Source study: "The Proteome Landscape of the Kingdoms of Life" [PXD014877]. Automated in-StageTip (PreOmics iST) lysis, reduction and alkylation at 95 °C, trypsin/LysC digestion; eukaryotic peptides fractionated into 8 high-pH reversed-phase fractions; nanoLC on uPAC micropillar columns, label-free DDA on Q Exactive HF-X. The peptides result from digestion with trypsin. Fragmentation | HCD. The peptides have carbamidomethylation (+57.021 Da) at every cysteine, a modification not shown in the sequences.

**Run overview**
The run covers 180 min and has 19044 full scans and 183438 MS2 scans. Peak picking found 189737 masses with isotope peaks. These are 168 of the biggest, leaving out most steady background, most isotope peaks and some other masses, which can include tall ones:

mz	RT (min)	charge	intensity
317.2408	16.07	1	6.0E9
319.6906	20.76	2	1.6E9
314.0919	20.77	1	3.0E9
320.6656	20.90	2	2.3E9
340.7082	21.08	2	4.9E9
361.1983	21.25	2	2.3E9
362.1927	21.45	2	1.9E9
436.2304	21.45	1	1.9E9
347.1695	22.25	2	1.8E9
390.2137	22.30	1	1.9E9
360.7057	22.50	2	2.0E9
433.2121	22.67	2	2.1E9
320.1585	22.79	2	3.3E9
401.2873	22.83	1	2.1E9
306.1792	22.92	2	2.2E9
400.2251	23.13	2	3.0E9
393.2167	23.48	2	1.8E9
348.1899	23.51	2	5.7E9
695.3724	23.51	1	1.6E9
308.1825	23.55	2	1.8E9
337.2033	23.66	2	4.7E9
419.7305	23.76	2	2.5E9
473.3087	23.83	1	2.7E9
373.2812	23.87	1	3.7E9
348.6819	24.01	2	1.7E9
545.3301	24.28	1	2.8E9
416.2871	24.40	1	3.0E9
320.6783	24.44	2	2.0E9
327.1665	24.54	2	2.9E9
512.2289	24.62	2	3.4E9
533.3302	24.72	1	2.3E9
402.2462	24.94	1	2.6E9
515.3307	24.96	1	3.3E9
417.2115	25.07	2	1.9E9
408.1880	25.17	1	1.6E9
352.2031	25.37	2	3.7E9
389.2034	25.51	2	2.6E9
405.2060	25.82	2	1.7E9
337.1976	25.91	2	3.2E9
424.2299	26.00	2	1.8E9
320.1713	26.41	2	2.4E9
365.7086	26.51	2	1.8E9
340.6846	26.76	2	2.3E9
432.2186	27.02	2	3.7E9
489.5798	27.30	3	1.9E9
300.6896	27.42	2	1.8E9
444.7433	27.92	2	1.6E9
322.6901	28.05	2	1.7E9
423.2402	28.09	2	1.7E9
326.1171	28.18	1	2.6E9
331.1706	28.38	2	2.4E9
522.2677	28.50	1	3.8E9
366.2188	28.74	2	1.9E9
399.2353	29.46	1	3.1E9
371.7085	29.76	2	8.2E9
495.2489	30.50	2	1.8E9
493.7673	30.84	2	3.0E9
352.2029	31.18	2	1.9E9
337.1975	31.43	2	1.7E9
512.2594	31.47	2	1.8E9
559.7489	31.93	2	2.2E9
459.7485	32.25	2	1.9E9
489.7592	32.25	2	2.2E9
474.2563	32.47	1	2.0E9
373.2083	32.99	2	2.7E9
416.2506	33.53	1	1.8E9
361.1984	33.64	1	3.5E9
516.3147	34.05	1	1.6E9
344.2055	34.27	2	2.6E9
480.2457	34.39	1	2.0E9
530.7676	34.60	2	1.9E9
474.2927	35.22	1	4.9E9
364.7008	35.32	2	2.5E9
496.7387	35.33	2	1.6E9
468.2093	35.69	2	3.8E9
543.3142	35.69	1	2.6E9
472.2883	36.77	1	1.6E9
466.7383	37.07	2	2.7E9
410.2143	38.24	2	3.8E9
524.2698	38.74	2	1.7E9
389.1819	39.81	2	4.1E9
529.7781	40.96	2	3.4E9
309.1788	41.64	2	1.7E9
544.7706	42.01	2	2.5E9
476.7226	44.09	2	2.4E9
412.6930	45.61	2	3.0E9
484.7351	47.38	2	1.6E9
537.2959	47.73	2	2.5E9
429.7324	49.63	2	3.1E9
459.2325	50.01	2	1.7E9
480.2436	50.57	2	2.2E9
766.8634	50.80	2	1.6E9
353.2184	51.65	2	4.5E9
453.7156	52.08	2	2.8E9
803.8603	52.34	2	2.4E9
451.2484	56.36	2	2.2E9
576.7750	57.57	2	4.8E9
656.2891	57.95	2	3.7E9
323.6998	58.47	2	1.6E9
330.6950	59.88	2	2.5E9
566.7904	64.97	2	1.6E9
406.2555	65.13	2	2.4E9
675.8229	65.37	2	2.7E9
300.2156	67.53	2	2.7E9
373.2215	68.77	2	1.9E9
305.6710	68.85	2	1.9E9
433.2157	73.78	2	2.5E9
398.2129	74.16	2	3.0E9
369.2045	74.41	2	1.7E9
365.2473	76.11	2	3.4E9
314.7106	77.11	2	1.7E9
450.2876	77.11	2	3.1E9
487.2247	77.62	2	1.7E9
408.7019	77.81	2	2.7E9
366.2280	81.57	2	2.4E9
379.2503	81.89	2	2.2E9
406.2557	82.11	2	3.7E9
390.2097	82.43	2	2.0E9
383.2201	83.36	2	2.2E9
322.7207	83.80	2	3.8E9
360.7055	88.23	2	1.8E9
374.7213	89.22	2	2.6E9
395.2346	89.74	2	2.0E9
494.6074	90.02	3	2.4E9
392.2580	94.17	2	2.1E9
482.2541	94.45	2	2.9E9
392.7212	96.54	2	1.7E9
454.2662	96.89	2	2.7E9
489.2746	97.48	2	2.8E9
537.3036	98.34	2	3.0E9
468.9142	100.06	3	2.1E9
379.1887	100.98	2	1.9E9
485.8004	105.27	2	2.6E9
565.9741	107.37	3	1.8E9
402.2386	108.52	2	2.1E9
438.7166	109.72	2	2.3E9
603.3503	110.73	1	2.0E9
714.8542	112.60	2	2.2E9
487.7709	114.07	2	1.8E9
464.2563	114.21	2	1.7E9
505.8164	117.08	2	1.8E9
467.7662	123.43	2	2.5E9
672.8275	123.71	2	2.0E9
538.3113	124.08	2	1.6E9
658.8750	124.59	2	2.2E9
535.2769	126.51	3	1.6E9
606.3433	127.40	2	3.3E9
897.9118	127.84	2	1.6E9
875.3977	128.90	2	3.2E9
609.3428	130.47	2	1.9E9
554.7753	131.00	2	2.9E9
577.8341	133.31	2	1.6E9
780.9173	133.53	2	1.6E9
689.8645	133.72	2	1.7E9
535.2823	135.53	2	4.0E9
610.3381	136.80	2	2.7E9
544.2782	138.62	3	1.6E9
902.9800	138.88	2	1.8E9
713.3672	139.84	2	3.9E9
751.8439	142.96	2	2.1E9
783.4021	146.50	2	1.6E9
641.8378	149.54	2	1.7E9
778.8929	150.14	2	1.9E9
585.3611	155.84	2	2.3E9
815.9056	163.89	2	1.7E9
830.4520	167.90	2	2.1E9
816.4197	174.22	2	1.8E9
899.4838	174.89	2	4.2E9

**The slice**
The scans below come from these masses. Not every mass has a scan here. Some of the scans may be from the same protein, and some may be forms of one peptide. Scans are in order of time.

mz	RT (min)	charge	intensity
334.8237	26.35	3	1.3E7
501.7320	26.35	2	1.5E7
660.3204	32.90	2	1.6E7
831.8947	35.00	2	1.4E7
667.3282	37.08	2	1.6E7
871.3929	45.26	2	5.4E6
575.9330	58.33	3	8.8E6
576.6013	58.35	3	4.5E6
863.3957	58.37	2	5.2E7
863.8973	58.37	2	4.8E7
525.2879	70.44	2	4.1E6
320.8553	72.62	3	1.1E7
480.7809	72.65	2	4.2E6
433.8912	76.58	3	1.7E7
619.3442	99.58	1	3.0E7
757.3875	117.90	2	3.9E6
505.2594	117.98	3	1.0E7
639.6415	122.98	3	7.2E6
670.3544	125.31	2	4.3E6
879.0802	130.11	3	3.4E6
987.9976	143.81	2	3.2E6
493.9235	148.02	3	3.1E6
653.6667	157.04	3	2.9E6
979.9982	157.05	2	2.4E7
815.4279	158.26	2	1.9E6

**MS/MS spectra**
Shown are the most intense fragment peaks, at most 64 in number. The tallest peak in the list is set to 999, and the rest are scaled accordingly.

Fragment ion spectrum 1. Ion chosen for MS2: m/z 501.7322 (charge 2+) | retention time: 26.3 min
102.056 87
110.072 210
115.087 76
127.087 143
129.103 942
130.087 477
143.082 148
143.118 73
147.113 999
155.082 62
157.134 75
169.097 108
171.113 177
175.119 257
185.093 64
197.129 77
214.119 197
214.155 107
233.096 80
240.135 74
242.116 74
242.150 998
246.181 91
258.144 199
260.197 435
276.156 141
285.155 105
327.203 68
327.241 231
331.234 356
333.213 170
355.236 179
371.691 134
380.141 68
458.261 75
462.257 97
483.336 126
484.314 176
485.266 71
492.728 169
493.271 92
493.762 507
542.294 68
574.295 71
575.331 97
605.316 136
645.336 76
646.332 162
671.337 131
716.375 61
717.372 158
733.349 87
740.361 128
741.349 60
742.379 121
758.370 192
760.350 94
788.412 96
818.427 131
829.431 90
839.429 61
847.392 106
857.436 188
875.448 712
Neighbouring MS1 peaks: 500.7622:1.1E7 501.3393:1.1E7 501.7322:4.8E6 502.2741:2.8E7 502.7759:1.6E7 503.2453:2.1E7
Peptide call: EMHSLEEK - firm, 98%
Protein: E3 ubiquitin-protein ligase listerin (LTN1, E1C231)
Ions assigned: 147.113 (y1), 276.156 (y2), 605.316 (y5), 742.379 (y6), 371.691 (y6 2+), 129.103 (y1-H2O), 130.087 (y1-NH3), 258.144 (y2-H2O), 380.141 (b3-H2O), 102.056 (a1), 233.096 (a2), 492.728 (prec-H2O 2+), 110.072 (imm(H))
Likely also present: KGNELESVK (2+, m/z 502.28): 246.181 (y2), 333.213 (y3), 462.257 (y4), 542.294 (b5), 671.337 (b6), 758.370 (b7), 818.427 (y7), 857.436 (b8), 875.448 (y8)

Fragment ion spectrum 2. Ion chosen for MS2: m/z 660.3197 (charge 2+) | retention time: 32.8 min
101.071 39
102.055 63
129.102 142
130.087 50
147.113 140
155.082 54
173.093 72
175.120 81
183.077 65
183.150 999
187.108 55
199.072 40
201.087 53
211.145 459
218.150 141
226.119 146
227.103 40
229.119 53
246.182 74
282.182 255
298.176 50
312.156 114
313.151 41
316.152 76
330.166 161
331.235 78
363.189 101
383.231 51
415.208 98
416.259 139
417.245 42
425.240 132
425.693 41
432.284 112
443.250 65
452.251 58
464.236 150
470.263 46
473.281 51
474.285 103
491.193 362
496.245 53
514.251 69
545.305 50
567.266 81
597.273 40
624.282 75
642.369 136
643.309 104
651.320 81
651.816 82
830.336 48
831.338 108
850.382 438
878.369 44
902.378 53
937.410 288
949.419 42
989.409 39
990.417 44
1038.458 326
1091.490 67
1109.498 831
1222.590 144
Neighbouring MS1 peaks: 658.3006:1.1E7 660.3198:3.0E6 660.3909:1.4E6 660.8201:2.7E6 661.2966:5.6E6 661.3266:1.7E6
Peptide call: PIATSPESSSSEK - firm, 99%
Protein: E3 ubiquitin-protein ligase listerin (LTN1, E1C231)
Ions assigned: 147.113 (y1), 363.189 (y3), 624.282 (y6), 850.382 (y8), 425.693 (y8 2+), 937.410 (y9), 1038.458 (y10), 1109.498 (y11), 1222.590 (y12), 211.145 (b2), 282.182 (b3), 383.231 (b4), 470.263 (b5), 129.102 (y1-H2O), 130.087 (y1-NH3), 1091.490 (y11-H2O), 452.251 (b5-H2O), 183.150 (a2), 651.320 (prec-H2O 2+), 651.816 (prec-NH3 2+), 155.082 (int(AT-H2O)), 173.093 (int(AT)), 227.103 (int(PE)), 102.055 (imm(E))

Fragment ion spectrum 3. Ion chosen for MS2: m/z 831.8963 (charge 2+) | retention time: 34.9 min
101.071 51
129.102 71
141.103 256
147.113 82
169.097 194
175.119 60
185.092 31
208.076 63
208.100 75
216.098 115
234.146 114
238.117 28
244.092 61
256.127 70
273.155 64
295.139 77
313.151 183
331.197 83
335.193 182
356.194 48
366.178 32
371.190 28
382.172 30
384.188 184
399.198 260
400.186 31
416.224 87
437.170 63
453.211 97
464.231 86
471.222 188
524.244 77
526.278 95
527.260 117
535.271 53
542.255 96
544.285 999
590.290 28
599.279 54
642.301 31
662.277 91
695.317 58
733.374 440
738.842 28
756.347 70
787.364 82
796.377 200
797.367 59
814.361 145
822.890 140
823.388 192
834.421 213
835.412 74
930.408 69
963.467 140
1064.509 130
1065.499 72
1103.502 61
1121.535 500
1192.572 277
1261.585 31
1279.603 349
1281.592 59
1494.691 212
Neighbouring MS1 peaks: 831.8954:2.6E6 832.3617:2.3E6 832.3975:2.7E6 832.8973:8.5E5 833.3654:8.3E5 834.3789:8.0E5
Peptide call: APSQSAGTETPTAETSK - firm, 99%
Protein: Family with sequence similarity 114 member A2 (FAM114A2, A0A8V0YB38)
Ions assigned: 147.113 (y1), 234.146 (y2), 335.193 (y3), 464.231 (y4), 535.271 (y5), 733.374 (y7), 834.421 (y8), 963.467 (y9), 1064.509 (y10), 1121.535 (y11), 1192.572 (y12), 1279.603 (y13), 1494.691 (y15), 796.377 (y16 2+), 169.097 (b2), 256.127 (b3), 384.188 (b4), 471.222 (b5), 542.255 (b6), 599.279 (b7), 930.408 (b10), 129.102 (y1-H2O), 1261.585 (y13-H2O), 738.842 (y15-H2O 2+), 787.364 (y16-H2O 2+), 238.117 (b3-H2O), 366.178 (b4-H2O), 453.211 (b5-H2O), 524.244 (b6-H2O), 141.103 (a2), 356.194 (a4), 822.890 (prec-H2O 2+), 823.388 (prec-NH3 2+), 185.092 (int(PS)), 216.098 (int(SQ)), 295.139 (int(PSQ-H2O)), 313.151 (int(PSQ)), 371.190 (int(TPTA)), 400.186 (int(PSQS)), 101.071 (imm(Q))

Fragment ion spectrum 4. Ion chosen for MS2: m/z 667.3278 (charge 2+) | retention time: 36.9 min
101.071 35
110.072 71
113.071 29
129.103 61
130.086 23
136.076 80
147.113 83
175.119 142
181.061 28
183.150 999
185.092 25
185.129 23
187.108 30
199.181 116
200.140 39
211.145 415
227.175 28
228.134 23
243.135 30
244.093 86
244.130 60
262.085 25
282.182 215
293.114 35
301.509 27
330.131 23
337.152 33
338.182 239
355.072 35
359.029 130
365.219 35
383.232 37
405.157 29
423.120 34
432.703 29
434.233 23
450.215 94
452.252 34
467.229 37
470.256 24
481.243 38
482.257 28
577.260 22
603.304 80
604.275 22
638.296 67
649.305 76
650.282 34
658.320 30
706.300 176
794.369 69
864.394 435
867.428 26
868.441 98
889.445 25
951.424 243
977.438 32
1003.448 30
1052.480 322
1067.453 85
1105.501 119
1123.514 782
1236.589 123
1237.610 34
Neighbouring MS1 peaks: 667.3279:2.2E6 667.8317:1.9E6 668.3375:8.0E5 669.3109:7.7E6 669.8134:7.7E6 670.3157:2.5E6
Peptide call: PIATSPESTSSEK - firm, 99%
Protein: a variant or close relative of E3 ubiquitin-protein ligase listerin (LTN1, E1C231)
Ions assigned: 147.113 (y1), 450.215 (y4), 638.296 (y6), 864.394 (y8), 432.703 (y8 2+), 951.424 (y9), 1052.480 (y10), 1123.514 (y11), 1236.589 (y12), 211.145 (b2), 282.182 (b3), 383.232 (b4), 470.256 (b5), 129.103 (y1-H2O), 130.086 (y1-NH3), 1105.501 (y11-H2O), 365.219 (b4-H2O), 452.252 (b5-H2O), 183.150 (a2), 658.320 (prec-H2O 2+), 185.092 (int(SP)), 185.129 (int(IA))

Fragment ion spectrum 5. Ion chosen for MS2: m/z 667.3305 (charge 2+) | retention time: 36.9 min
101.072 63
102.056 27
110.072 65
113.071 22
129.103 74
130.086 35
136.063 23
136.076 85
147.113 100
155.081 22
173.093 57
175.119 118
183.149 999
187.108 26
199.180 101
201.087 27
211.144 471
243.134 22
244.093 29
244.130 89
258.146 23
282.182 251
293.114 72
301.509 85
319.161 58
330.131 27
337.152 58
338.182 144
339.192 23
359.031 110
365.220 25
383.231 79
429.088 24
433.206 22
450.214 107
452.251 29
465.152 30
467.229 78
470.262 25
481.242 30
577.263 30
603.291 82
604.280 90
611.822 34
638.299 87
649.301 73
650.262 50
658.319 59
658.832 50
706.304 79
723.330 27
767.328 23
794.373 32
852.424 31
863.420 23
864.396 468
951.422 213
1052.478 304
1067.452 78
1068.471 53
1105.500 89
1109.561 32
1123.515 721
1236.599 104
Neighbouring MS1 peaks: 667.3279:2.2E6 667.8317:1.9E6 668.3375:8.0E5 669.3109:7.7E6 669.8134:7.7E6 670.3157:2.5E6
The same precursor as scan 4 and at about the same time. The peaks in common include scan 4's b5, y1, y6, y8, y9, y10, y11 and y12.
Peptide call: PIATSPESTSSEK - firm, 99%
Protein: a variant or close relative of E3 ubiquitin-protein ligase listerin (LTN1, E1C231)
Ions assigned: 147.113 (y1), 638.299 (y6), 864.396 (y8), 951.422 (y9), 1052.478 (y10), 1123.515 (y11), 1236.599 (y12), 211.144 (b2), 282.182 (b3), 383.231 (b4), 470.262 (b5), 129.103 (y1-H2O), 130.086 (y1-NH3), 258.146 (y2-H2O), 1105.500 (y11-H2O), 365.220 (b4-H2O), 452.251 (b5-H2O), 183.149 (a2), 658.319 (prec-H2O 2+), 155.081 (int(AT-H2O)), 173.093 (int(AT)), 102.056 (imm(E))

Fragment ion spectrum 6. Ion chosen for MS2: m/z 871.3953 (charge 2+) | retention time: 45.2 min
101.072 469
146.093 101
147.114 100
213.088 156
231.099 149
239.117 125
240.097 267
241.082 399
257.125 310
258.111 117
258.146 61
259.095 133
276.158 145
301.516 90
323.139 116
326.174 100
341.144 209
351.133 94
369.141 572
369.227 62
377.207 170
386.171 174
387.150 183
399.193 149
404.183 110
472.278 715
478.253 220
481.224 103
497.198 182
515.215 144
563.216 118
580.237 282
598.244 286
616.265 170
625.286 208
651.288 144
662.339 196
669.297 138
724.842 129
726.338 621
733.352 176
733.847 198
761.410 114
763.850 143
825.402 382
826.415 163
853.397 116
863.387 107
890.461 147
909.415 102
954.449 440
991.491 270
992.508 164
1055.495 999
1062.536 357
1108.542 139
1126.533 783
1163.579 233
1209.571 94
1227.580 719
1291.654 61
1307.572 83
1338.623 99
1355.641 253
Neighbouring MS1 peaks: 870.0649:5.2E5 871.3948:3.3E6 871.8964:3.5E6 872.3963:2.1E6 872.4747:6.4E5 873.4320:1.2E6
Peptide call: EEQQTATEVTM[+15.9949]TTEK - firm, 99%
Protein: Family with sequence similarity 114 member A2 (FAM114A2, A0A8V0YB38)
Ions assigned: 147.114 (y1), 276.158 (y2), 377.207 (y3), 478.253 (y4), 625.286 (y5), 726.338 (y6), 825.402 (y7), 954.449 (y8), 1055.495 (y9), 1126.533 (y10), 1227.580 (y11), 1355.641 (y12), 259.095 (b2), 387.150 (b3), 515.215 (b4), 616.265 (b5), 258.146 (y2-H2O), 662.339 (y6-CH4SO), 761.410 (y7-CH4SO), 1062.536 (y10-CH4SO), 1163.579 (y11-CH4SO), 1209.571 (y11-H2O), 1338.623 (y12-NH3), 733.352 (y13-H2O 2+), 733.847 (y13-NH3 2+), 241.082 (b2-H2O), 369.141 (b3-H2O), 497.198 (b4-H2O), 598.244 (b5-H2O), 669.297 (b6-H2O), 231.099 (a2), 240.097 (int(EQ-H2O)), 257.125 (int(QQ)), 258.111 (int(EQ)), 386.171 (int(EQQ)), 101.072 (imm(Q))

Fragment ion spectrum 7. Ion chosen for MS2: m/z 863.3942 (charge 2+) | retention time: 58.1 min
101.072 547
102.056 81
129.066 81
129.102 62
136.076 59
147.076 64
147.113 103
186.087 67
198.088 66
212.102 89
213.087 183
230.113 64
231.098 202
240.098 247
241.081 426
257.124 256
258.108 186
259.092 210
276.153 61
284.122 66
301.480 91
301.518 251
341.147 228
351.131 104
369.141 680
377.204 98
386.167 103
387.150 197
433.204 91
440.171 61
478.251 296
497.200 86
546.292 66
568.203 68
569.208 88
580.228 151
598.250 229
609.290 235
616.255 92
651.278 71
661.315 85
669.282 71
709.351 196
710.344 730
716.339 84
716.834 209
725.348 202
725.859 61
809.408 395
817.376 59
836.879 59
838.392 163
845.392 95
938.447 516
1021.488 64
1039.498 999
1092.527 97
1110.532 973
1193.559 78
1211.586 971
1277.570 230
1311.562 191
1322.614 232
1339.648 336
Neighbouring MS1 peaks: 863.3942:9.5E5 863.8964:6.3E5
Against scan 6, the neutral mass is about 16.00 Da lighter. Recurring here: scan 6's b2, b3, b5, y1, y2, y3 and y4. Moved by the same mass: that scan's y5 to 609.290, y6 to 710.344, y7 to 809.408, y8 to 938.447, y9 to 1039.498.
Peptide call: EEQQTATEVTMTTEK - firm, 99%
Protein: Family with sequence similarity 114 member A2 (FAM114A2, A0A8V0YB38)
Ions assigned: 147.113 (y1), 276.153 (y2), 377.204 (y3), 478.251 (y4), 609.290 (y5), 710.344 (y6), 809.408 (y7), 938.447 (y8), 1039.498 (y9), 1110.532 (y10), 1211.586 (y11), 1339.648 (y12), 259.092 (b2), 387.150 (b3), 616.255 (b5), 129.102 (y1-H2O), 1021.488 (y9-H2O), 1092.527 (y10-H2O), 1193.559 (y11-H2O), 1322.614 (y12-NH3), 661.315 (y12-H2O 2+), 725.348 (y13-H2O 2+), 241.081 (b2-H2O), 369.141 (b3-H2O), 497.200 (b4-H2O), 598.250 (b5-H2O), 669.282 (b6-H2O), 102.056 (a1), 231.098 (a2), 212.102 (int(QT-H2O)), 230.113 (int(QT)), 240.098 (int(EQ-H2O)), 257.124 (int(QQ)), 258.108 (int(EQ)), 386.167 (int(EQQ)), 101.072 (imm(Q))

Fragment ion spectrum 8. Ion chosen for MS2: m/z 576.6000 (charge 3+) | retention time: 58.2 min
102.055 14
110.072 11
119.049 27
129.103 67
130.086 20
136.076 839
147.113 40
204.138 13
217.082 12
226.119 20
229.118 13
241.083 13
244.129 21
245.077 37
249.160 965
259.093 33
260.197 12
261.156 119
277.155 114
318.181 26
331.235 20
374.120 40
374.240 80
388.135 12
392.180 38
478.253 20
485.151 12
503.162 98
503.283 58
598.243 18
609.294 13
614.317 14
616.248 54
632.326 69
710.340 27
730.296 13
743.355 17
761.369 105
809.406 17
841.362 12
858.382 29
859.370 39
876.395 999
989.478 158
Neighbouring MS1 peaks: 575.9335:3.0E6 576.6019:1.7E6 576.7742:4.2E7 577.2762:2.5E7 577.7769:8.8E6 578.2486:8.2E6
Peptide call: EEQQTATEVTMTTEK via the M+2 peak - good, 90%
Protein: Family with sequence similarity 114 member A2 (FAM114A2, A0A8V0YB38)
Ions assigned: 147.113 (y1), 478.253 (y4), 609.294 (y5), 710.340 (y6), 809.406 (y7), 259.093 (b2), 616.248 (b5), 129.103 (y1-H2O), 130.086 (y1-NH3), 241.083 (b2-H2O), 598.243 (b5-H2O), 102.055 (a1)

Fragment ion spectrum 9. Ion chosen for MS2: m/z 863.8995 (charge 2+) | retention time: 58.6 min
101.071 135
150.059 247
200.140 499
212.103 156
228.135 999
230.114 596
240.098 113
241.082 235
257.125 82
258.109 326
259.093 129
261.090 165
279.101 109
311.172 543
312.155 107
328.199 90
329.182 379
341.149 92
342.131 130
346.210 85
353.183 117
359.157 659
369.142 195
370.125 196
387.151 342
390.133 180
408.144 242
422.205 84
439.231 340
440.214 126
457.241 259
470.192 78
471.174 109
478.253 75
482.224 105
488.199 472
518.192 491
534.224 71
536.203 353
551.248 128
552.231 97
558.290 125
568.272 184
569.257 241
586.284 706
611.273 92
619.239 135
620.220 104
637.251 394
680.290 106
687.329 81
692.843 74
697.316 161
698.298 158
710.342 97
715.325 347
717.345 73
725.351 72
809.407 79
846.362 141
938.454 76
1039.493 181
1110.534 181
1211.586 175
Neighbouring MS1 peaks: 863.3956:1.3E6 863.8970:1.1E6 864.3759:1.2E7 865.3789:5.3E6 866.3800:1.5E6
Peptide call: EEQQTATEVTMTTEK via the M+1 peak - firm, 99%
Protein: Family with sequence similarity 114 member A2 (FAM114A2, A0A8V0YB38)
Ions assigned: 478.253 (y4), 710.342 (y6), 809.407 (y7), 938.454 (y8), 1039.493 (y9), 1110.534 (y10), 1211.586 (y11), 259.093 (b2), 387.151 (b3), 725.351 (y13-H2O 2+), 241.082 (b2-H2O), 369.142 (b3-H2O), 370.125 (b3-NH3), 359.157 (a3), 101.071 (imm(Q))

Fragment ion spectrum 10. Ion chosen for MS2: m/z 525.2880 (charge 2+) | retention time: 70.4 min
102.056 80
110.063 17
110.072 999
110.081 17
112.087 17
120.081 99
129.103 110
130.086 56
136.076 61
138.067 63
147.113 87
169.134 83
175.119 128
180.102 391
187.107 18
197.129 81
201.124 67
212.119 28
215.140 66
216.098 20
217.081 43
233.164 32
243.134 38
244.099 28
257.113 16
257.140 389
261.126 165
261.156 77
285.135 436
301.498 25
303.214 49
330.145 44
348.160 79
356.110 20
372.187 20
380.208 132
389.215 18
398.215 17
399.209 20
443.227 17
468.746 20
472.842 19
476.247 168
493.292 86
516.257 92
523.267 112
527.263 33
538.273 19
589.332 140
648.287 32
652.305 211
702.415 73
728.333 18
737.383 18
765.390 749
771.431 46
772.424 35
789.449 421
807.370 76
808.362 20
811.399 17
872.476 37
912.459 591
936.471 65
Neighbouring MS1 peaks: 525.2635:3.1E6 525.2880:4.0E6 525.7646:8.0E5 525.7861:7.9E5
Peptide call: LM[+15.9949]SLLSQNK - firm, 99%
Protein: E3 ubiquitin-protein ligase listerin (LTN1, E1C231)
Ions assigned: 147.113 (y1), 261.156 (y2), 389.215 (y3), 476.247 (y4), 589.332 (y5), 702.415 (y6), 789.449 (y7), 468.746 (y8 2+), 261.126 (b2), 348.160 (b3), 129.103 (y1-H2O), 130.086 (y1-NH3), 372.187 (y3-NH3), 771.431 (y7-H2O), 772.424 (y7-NH3), 197.129 (b2-CH4SO), 330.145 (b3-H2O), 443.227 (int(LSQN))

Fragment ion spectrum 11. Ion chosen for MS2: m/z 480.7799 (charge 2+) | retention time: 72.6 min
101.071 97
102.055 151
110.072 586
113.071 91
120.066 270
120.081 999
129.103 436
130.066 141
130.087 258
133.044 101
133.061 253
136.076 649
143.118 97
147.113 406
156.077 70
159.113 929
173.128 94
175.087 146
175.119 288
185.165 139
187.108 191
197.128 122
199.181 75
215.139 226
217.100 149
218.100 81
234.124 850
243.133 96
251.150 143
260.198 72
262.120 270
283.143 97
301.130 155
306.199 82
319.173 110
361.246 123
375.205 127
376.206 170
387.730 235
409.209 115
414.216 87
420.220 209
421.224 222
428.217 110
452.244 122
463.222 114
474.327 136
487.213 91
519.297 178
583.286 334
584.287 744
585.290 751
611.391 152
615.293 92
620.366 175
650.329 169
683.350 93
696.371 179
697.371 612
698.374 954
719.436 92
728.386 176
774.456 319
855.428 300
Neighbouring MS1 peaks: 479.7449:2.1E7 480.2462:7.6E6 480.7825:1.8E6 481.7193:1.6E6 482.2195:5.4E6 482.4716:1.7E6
Peptide call: SVYHITLK - firm, 99%
Protein: E3 ubiquitin-protein ligase listerin (LTN1, E1C231)
Ions assigned: 147.113 (y1), 260.198 (y2), 361.246 (y3), 474.327 (y4), 611.391 (y5), 306.199 (y5 2+), 774.456 (y6), 387.730 (y6 2+), 187.108 (b2), 129.103 (y1-H2O), 130.087 (y1-NH3), 683.350 (b6-H2O), 159.113 (a2), 414.216 (int(YHI)), 110.072 (imm(H)), 136.076 (imm(Y))

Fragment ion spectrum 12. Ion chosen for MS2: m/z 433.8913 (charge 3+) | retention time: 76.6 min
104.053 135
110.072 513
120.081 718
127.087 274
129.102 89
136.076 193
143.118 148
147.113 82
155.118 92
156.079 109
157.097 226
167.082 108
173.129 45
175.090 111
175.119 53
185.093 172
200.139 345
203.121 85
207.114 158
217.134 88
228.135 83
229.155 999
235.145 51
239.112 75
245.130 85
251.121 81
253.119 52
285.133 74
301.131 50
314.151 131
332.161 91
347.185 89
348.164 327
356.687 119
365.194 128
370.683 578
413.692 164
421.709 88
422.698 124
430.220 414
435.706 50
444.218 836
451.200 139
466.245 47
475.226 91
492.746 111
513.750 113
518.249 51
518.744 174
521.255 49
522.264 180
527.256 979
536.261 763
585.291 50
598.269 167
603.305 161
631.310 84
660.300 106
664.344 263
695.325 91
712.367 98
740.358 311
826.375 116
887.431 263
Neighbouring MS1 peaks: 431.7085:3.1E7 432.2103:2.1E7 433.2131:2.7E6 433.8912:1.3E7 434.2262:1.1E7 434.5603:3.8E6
Peptide call: FPSHGTLFHTR - speculative, 35%
Protein: RNA binding motif protein 11 (Rbm11, A0ABK0M7M4, Rattus norvegicus), if the peptide is right
Ions assigned: 175.119 (y1), 207.114 (y3 2+), 245.130 (b2), 332.161 (b3), 314.151 (b6 2+), 740.358 (b7), 370.683 (b7 2+), 887.431 (b8), 444.218 (b8 2+), 451.200 (b4-H2O), 217.134 (a2), 712.367 (a7), 110.072 (imm(H)), 120.081 (imm(F))

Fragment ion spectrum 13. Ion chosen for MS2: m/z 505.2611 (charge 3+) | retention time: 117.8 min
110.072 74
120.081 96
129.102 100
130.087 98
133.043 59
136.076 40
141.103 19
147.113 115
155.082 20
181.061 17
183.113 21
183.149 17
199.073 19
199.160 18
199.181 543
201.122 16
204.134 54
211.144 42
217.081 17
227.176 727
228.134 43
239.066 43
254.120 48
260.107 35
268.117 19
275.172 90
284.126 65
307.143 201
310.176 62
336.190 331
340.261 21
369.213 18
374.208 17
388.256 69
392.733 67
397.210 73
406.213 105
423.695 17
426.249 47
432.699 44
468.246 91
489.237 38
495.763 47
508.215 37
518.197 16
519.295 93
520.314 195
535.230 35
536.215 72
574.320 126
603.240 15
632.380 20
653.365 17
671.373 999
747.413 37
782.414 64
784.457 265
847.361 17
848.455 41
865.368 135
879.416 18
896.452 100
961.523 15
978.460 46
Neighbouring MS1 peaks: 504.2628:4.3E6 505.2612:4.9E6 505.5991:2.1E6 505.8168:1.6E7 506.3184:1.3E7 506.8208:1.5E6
Peptide call: QDATHLTDLLVCK - firm, 99%
Protein: a variant or close relative of E3 ubiquitin-protein ligase listerin (LTN1, E1C231)
Ions assigned: 147.113 (y1), 307.143 (y2), 406.213 (y3), 519.295 (y4), 632.380 (y5), 747.413 (y6), 374.208 (y6 2+), 848.455 (y7), 129.102 (y1-H2O), 130.087 (y1-NH3), 535.230 (b5-H2O), 536.215 (b5-NH3), 268.117 (b5-H2O 2+), 865.368 (b8-NH3), 432.699 (b8-H2O 2+), 978.460 (b9-NH3), 489.237 (b9-H2O 2+), 110.072 (imm(H)), 133.043 (imm(C(cam)))

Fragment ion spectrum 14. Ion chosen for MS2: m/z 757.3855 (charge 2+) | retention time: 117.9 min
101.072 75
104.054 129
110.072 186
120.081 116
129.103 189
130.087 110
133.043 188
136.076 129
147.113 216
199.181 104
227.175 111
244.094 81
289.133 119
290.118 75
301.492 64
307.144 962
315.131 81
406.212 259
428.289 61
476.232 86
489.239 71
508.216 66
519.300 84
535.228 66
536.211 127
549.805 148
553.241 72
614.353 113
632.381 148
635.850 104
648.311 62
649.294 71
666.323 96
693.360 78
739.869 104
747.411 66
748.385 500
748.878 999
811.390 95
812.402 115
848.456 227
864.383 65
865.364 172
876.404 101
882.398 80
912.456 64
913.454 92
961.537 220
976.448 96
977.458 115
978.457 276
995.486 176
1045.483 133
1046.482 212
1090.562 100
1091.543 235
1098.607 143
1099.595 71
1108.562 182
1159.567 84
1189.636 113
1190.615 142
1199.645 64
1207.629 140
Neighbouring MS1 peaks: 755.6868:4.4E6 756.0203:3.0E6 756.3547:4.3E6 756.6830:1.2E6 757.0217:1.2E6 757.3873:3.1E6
The same neutral mass as scan 13, in a different charge state and at about the same time. Shared peaks include that scan's y1, y2, y3, y4, y5, y6 and y7.
Peptide call: QDATHLTDLLVCK - firm, 99%
Protein: a variant or close relative of E3 ubiquitin-protein ligase listerin (LTN1, E1C231)
Ions assigned: 147.113 (y1), 307.144 (y2), 406.212 (y3), 519.300 (y4), 632.381 (y5), 747.411 (y6), 848.456 (y7), 961.537 (y8), 1098.607 (y9), 549.805 (y9 2+), 1199.645 (y10), 635.850 (y11 2+), 693.360 (y12 2+), 244.094 (b2), 315.131 (b3), 553.241 (b5), 666.323 (b6), 882.398 (b8), 995.486 (b9), 1108.562 (b10), 1207.629 (b11), 129.103 (y1-H2O), 130.087 (y1-NH3), 289.133 (y2-H2O), 290.118 (y2-NH3), 535.228 (b5-H2O), 536.211 (b5-NH3), 648.311 (b6-H2O), 649.294 (b6-NH3), 864.383 (b8-H2O), 865.364 (b8-NH3), 977.458 (b9-H2O), 978.457 (b9-NH3), 489.239 (b9-H2O 2+), 1090.562 (b10-H2O), 1091.543 (b10-NH3), 1189.636 (b11-H2O), 1190.615 (b11-NH3), 101.072 (a1), 748.385 (prec-H2O 2+), 748.878 (prec-NH3 2+), 199.181 (int(LL-CO)), 227.175 (int(LL)), 110.072 (imm(H)), 133.043 (imm(C(cam)))

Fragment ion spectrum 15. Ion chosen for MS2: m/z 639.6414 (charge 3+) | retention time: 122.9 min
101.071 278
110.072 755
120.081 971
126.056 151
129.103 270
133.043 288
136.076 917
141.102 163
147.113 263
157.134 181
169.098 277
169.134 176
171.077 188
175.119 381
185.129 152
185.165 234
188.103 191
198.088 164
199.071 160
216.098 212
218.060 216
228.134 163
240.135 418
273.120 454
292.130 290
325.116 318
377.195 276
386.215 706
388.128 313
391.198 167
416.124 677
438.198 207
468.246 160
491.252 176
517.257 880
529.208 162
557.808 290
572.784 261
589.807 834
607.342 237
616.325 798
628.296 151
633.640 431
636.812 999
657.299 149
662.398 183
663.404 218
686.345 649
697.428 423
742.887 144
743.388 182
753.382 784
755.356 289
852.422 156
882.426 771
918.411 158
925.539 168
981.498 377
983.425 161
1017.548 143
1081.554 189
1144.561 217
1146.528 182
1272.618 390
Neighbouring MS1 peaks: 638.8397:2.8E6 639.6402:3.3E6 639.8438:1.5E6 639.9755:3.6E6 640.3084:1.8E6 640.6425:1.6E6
Peptide call: QSGCLVGAYVEHVMPNR - firm, 99%
Protein: E3 ubiquitin-protein ligase listerin (LTN1, E1C231)
Ions assigned: 175.119 (y1), 386.215 (y3), 517.257 (y4), 616.325 (y5), 753.382 (y6), 377.195 (y6 2+), 882.426 (y7), 981.498 (y8), 491.252 (y8 2+), 1144.561 (y9), 572.784 (y9 2+), 1272.618 (y11), 636.812 (y11 2+), 686.345 (y12 2+), 742.887 (y13 2+), 216.098 (b2), 273.120 (b3), 628.296 (y11-NH3 2+), 198.088 (b2-H2O), 199.071 (b2-NH3), 416.124 (b4-NH3), 529.208 (b5-NH3), 755.356 (b8-H2O), 918.411 (b9-H2O), 1146.528 (b11-H2O), 101.071 (a1), 188.103 (a2), 633.640 (prec-H2O 3+), 218.060 (int(GC)), 228.134 (int(VGA)), 292.130 (int(GAY)), 391.198 (int(VGAY)), 110.072 (imm(H)), 133.043 (imm(C(cam))), 136.076 (imm(Y)), 743.388 (y13 2+ isotope)

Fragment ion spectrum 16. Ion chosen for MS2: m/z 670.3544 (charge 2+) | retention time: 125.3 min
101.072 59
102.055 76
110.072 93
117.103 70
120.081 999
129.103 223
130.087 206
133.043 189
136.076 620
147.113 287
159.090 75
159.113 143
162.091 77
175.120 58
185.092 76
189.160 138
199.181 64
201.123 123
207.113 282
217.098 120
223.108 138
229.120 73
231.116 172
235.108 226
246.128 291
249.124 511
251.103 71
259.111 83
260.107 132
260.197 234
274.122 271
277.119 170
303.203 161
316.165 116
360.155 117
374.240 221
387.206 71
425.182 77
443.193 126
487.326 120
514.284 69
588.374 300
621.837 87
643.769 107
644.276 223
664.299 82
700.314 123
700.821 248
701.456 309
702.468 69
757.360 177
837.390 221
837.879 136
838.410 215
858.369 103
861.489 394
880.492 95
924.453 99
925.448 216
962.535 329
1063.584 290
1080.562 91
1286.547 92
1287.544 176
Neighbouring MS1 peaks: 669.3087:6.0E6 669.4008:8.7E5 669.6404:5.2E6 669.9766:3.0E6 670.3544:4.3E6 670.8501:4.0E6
Peptide call: EFTTCLTIAGVK - good, 90%
Protein: Family with sequence similarity 114 member A2 (FAM114A2, A0A8V0YB38)
Ions assigned: 147.113 (y1), 303.203 (y3), 374.240 (y4), 487.326 (y5), 588.374 (y6), 701.456 (y7), 861.489 (y8), 962.535 (y9), 1063.584 (y10), 277.119 (b2), 129.103 (y1-H2O), 130.087 (y1-NH3), 259.111 (b2-H2O), 360.155 (b3-H2O), 102.055 (a1), 249.124 (a2), 120.081 (imm(F)), 133.043 (imm(C(cam)))

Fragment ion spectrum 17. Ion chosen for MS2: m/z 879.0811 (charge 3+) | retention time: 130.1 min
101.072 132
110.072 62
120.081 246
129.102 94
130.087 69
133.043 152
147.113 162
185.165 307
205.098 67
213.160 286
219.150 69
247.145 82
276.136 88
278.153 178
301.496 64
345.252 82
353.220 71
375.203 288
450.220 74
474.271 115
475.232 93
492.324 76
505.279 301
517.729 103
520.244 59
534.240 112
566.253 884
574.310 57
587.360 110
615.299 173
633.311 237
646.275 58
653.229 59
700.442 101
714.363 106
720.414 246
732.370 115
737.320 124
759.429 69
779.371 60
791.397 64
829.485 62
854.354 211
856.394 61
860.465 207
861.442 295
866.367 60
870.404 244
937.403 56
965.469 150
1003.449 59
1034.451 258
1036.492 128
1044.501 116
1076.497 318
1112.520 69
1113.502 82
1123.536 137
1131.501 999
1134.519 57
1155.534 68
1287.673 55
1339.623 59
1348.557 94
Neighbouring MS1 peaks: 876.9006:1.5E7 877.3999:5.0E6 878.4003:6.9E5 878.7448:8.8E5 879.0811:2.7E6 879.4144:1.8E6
Peptide call: VFQVLLEQGSNAGCPPAESQEDMK via the M+1 peak - good, 95%
Protein: E3 ubiquitin-protein ligase listerin (LTN1, E1C231)
Ions assigned: 147.113 (y1), 278.153 (y2), 737.320 (y6), 866.367 (y7), 937.403 (y8), 1034.451 (y9), 517.729 (y9 2+), 1131.501 (y10), 566.253 (y10 2+), 646.275 (y11 2+), 1348.557 (y12), 247.145 (b2), 375.203 (b3), 474.271 (b4), 587.360 (b5), 700.442 (b6), 829.485 (b7), 129.102 (y1-H2O), 130.087 (y1-NH3), 1113.502 (y10-H2O), 219.150 (a2), 185.165 (int(VL-CO)), 213.160 (int(VL)), 276.136 (int(FQ)), 101.072 (imm(Q)), 120.081 (imm(F)), 133.043 (imm(C(cam)))

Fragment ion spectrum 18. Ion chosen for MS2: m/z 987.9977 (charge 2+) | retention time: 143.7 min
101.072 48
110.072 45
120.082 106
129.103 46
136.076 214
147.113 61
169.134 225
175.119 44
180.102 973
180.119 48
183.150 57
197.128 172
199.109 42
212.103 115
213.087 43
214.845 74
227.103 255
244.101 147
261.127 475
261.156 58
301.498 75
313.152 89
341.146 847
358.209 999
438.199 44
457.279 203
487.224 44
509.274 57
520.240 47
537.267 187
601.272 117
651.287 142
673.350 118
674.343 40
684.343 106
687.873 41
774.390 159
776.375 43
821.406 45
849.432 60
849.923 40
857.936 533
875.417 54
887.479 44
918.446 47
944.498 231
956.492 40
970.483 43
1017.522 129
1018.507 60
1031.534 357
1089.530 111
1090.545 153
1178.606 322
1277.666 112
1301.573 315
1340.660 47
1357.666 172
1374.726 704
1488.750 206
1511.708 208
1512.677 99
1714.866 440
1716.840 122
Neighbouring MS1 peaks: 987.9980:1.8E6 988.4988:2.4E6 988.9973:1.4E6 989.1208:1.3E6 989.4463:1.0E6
Peptide call: LM[+15.9949]PENPVFSGLTSEVPNK - firm, 99%
Protein: E3 ubiquitin-protein ligase listerin (LTN1, E1C231)
Ions assigned: 147.113 (y1), 261.156 (y2), 358.209 (y3), 457.279 (y4), 673.350 (y6), 774.390 (y7), 887.479 (y8), 944.498 (y9), 1031.534 (y10), 1178.606 (y11), 1277.666 (y12), 1374.726 (y13), 687.873 (y13 2+), 1488.750 (y14), 857.936 (y16 2+), 261.127 (b2), 487.224 (b4), 601.272 (b5), 1714.866 (b16), 129.103 (y1-H2O), 849.432 (y16-NH3 2+), 197.128 (b2-CH4SO), 537.267 (b5-CH4SO), 199.109 (int(PE-CO)), 212.103 (int(NP)), 227.103 (int(PE)), 341.146 (int(PEN)), 438.199 (int(PENP)), 120.082 (imm(F))

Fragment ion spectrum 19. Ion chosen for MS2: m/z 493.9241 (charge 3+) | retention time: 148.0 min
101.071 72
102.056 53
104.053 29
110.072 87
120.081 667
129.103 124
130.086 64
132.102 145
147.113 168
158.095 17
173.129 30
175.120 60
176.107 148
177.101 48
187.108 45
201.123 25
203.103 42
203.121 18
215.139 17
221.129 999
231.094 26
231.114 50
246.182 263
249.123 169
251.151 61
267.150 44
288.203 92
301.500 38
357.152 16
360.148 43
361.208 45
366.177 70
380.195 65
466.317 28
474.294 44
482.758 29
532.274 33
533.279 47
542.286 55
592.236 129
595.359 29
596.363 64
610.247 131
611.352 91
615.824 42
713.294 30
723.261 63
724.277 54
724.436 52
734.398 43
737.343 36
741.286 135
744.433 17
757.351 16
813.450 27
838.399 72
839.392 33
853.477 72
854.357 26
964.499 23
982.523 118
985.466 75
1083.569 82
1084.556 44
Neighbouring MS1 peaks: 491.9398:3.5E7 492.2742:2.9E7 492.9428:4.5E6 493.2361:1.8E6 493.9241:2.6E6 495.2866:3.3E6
Peptide call: TFFTEELHLDVK via the M+1 peak - firm, 99%
Protein: E3 ubiquitin-protein ligase listerin (LTN1, E1C231)
Ions assigned: 147.113 (y1), 246.182 (y2), 361.208 (y3), 474.294 (y4), 611.352 (y5), 724.436 (y6), 853.477 (y7), 982.523 (y8), 1083.569 (y9), 542.286 (y9 2+), 615.824 (y10 2+), 249.123 (b2), 129.103 (y1-H2O), 130.086 (y1-NH3), 482.758 (y8-H2O 2+), 533.279 (y9-H2O 2+), 231.114 (b2-H2O), 221.129 (a2), 251.151 (int(LH)), 366.177 (int(HLD)), 380.195 (int(ELH)), 102.056 (imm(E)), 110.072 (imm(H)), 120.081 (imm(F))

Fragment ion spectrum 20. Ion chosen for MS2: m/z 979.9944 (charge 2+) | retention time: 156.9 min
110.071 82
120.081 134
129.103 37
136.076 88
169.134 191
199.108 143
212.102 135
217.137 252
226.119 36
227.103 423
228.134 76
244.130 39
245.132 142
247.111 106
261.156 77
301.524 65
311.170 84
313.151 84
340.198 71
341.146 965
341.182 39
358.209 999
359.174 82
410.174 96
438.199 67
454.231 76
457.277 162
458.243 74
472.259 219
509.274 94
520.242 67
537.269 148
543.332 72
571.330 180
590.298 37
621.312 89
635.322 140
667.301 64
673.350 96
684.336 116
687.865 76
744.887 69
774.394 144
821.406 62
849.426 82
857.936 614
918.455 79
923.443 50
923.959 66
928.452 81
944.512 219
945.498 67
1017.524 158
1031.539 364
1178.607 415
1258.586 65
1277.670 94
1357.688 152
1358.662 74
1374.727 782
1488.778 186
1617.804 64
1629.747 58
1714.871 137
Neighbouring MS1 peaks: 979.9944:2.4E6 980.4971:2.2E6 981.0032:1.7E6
Compared with scan 18, this peptide measures about 16.01 Da lighter. The peaks in common include scan 18's y9, y10, y11, y12, y13, y13 2+, y14 and y16 2+.
Peptide call: LMPENPVFSGLTSEVPNK - firm, 99%
Protein: E3 ubiquitin-protein ligase listerin (LTN1, E1C231)
Ions assigned: 261.156 (y2), 358.209 (y3), 457.277 (y4), 673.350 (y6), 774.394 (y7), 944.512 (y9), 1031.539 (y10), 1178.607 (y11), 1277.670 (y12), 1374.727 (y13), 687.865 (y13 2+), 1488.778 (y14), 744.887 (y14 2+), 1617.804 (y15), 1714.871 (y16), 857.936 (y16 2+), 923.443 (y17 2+), 245.132 (b2), 928.452 (b8), 129.103 (y1-H2O), 244.130 (y2-NH3), 340.198 (y3-H2O), 341.182 (y3-NH3), 1357.688 (y13-NH3), 849.426 (y16-NH3 2+), 217.137 (a2), 199.108 (int(PE-CO)), 212.102 (int(NP)), 227.103 (int(PE)), 311.170 (int(NPV)), 341.146 (int(PEN)), 438.199 (int(PENP)), 458.243 (int(NPVF)), 537.269 (int(PENPV)), 684.336 (int(PENPVF)), 120.081 (imm(F))

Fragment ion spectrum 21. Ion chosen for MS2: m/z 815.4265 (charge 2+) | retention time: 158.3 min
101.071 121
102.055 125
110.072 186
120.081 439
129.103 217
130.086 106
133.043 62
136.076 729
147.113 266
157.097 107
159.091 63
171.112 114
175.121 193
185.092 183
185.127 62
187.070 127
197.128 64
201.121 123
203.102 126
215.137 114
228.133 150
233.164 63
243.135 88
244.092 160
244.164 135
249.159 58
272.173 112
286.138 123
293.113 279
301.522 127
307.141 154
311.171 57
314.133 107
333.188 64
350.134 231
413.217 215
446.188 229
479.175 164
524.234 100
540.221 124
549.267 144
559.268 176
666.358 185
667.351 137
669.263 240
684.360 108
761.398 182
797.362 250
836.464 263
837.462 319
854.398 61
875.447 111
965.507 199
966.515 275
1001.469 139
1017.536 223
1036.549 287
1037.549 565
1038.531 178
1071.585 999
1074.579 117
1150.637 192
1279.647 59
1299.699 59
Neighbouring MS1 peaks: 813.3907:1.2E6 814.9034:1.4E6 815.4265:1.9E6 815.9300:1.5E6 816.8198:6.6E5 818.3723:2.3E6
Peptide call: TTENLPVNLVSEWK - firm, 99%
Protein: E3 ubiquitin-protein ligase listerin (LTN1, E1C231)
Ions assigned: 147.113 (y1), 333.188 (y2), 549.267 (y4), 875.447 (y7), 1071.585 (y9), 203.102 (b2), 446.188 (b4), 559.268 (b5), 129.103 (y1-H2O), 130.086 (y1-NH3), 185.092 (b2-H2O), 314.133 (b3-H2O), 965.507 (b9-NH3), 1279.647 (b12-H2O), 311.171 (int(PVN)), 102.055 (imm(E)), 159.091 (imm(W))
Likely also present: GEYEIAEGISSAVFR (2+, m/z 814.40): 187.070 (b2), 350.134 (b3), 479.175 (b4), 666.358 (y6), 836.464 (y8)

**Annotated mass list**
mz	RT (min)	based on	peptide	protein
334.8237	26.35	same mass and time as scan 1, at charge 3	EMHSLEEK	LTN1
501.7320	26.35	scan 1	EMHSLEEK	LTN1
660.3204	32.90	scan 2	PIATSPESSSSEK	LTN1
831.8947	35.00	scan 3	APSQSAGTETPTAETSK	FAM114A2
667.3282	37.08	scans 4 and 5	PIATSPESTSSEK	a variant or close relative of LTN1
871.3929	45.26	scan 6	EEQQTATEVTM[+15.9949]TTEK	FAM114A2
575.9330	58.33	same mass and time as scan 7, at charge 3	EEQQTATEVTMTTEK	FAM114A2
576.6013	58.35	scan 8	EEQQTATEVTMTTEK via the M+2 peak	FAM114A2
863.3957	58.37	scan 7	EEQQTATEVTMTTEK	FAM114A2
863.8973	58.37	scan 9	EEQQTATEVTMTTEK via the M+1 peak	FAM114A2
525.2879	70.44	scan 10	LM[+15.9949]SLLSQNK	LTN1
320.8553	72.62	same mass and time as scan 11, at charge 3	SVYHITLK	LTN1
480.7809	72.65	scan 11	SVYHITLK	LTN1
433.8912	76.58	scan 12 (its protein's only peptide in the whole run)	FPSHGTLFHTR (only a guess)	Rbm11, if the peptide is right (rests on one peptide)
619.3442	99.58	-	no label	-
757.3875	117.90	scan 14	QDATHLTDLLVCK	a variant or close relative of LTN1
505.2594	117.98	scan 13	QDATHLTDLLVCK	a variant or close relative of LTN1
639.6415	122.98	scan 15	QSGCLVGAYVEHVMPNR	LTN1
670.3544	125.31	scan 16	EFTTCLTIAGVK	FAM114A2
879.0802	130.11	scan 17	VFQVLLEQGSNAGCPPAESQEDMK via the M+1 peak	LTN1
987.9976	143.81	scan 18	LM[+15.9949]PENPVFSGLTSEVPNK	LTN1
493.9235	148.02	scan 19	TFFTEELHLDVK via the M+1 peak	LTN1
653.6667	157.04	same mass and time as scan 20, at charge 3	LMPENPVFSGLTSEVPNK	LTN1
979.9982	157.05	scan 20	LMPENPVFSGLTSEVPNK	LTN1
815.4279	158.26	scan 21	TTENLPVNLVSEWK	LTN1

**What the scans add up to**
- Scans 1, 2, 4, 5, 10, 11, 13, 14, 15, 17, 18, 19, 20 and 21: 11 peptides of E3 ubiquitin-protein ligase listerin (LTN1, E1C231) or of its close relatives.
- Scans 3, 6, 7, 8, 9 and 16: 3 peptides of Family with sequence similarity 114 member A2 (FAM114A2, A0A8V0YB38). These scans cover residues 50-66, 222-236 and 439-450 of its 499 residues.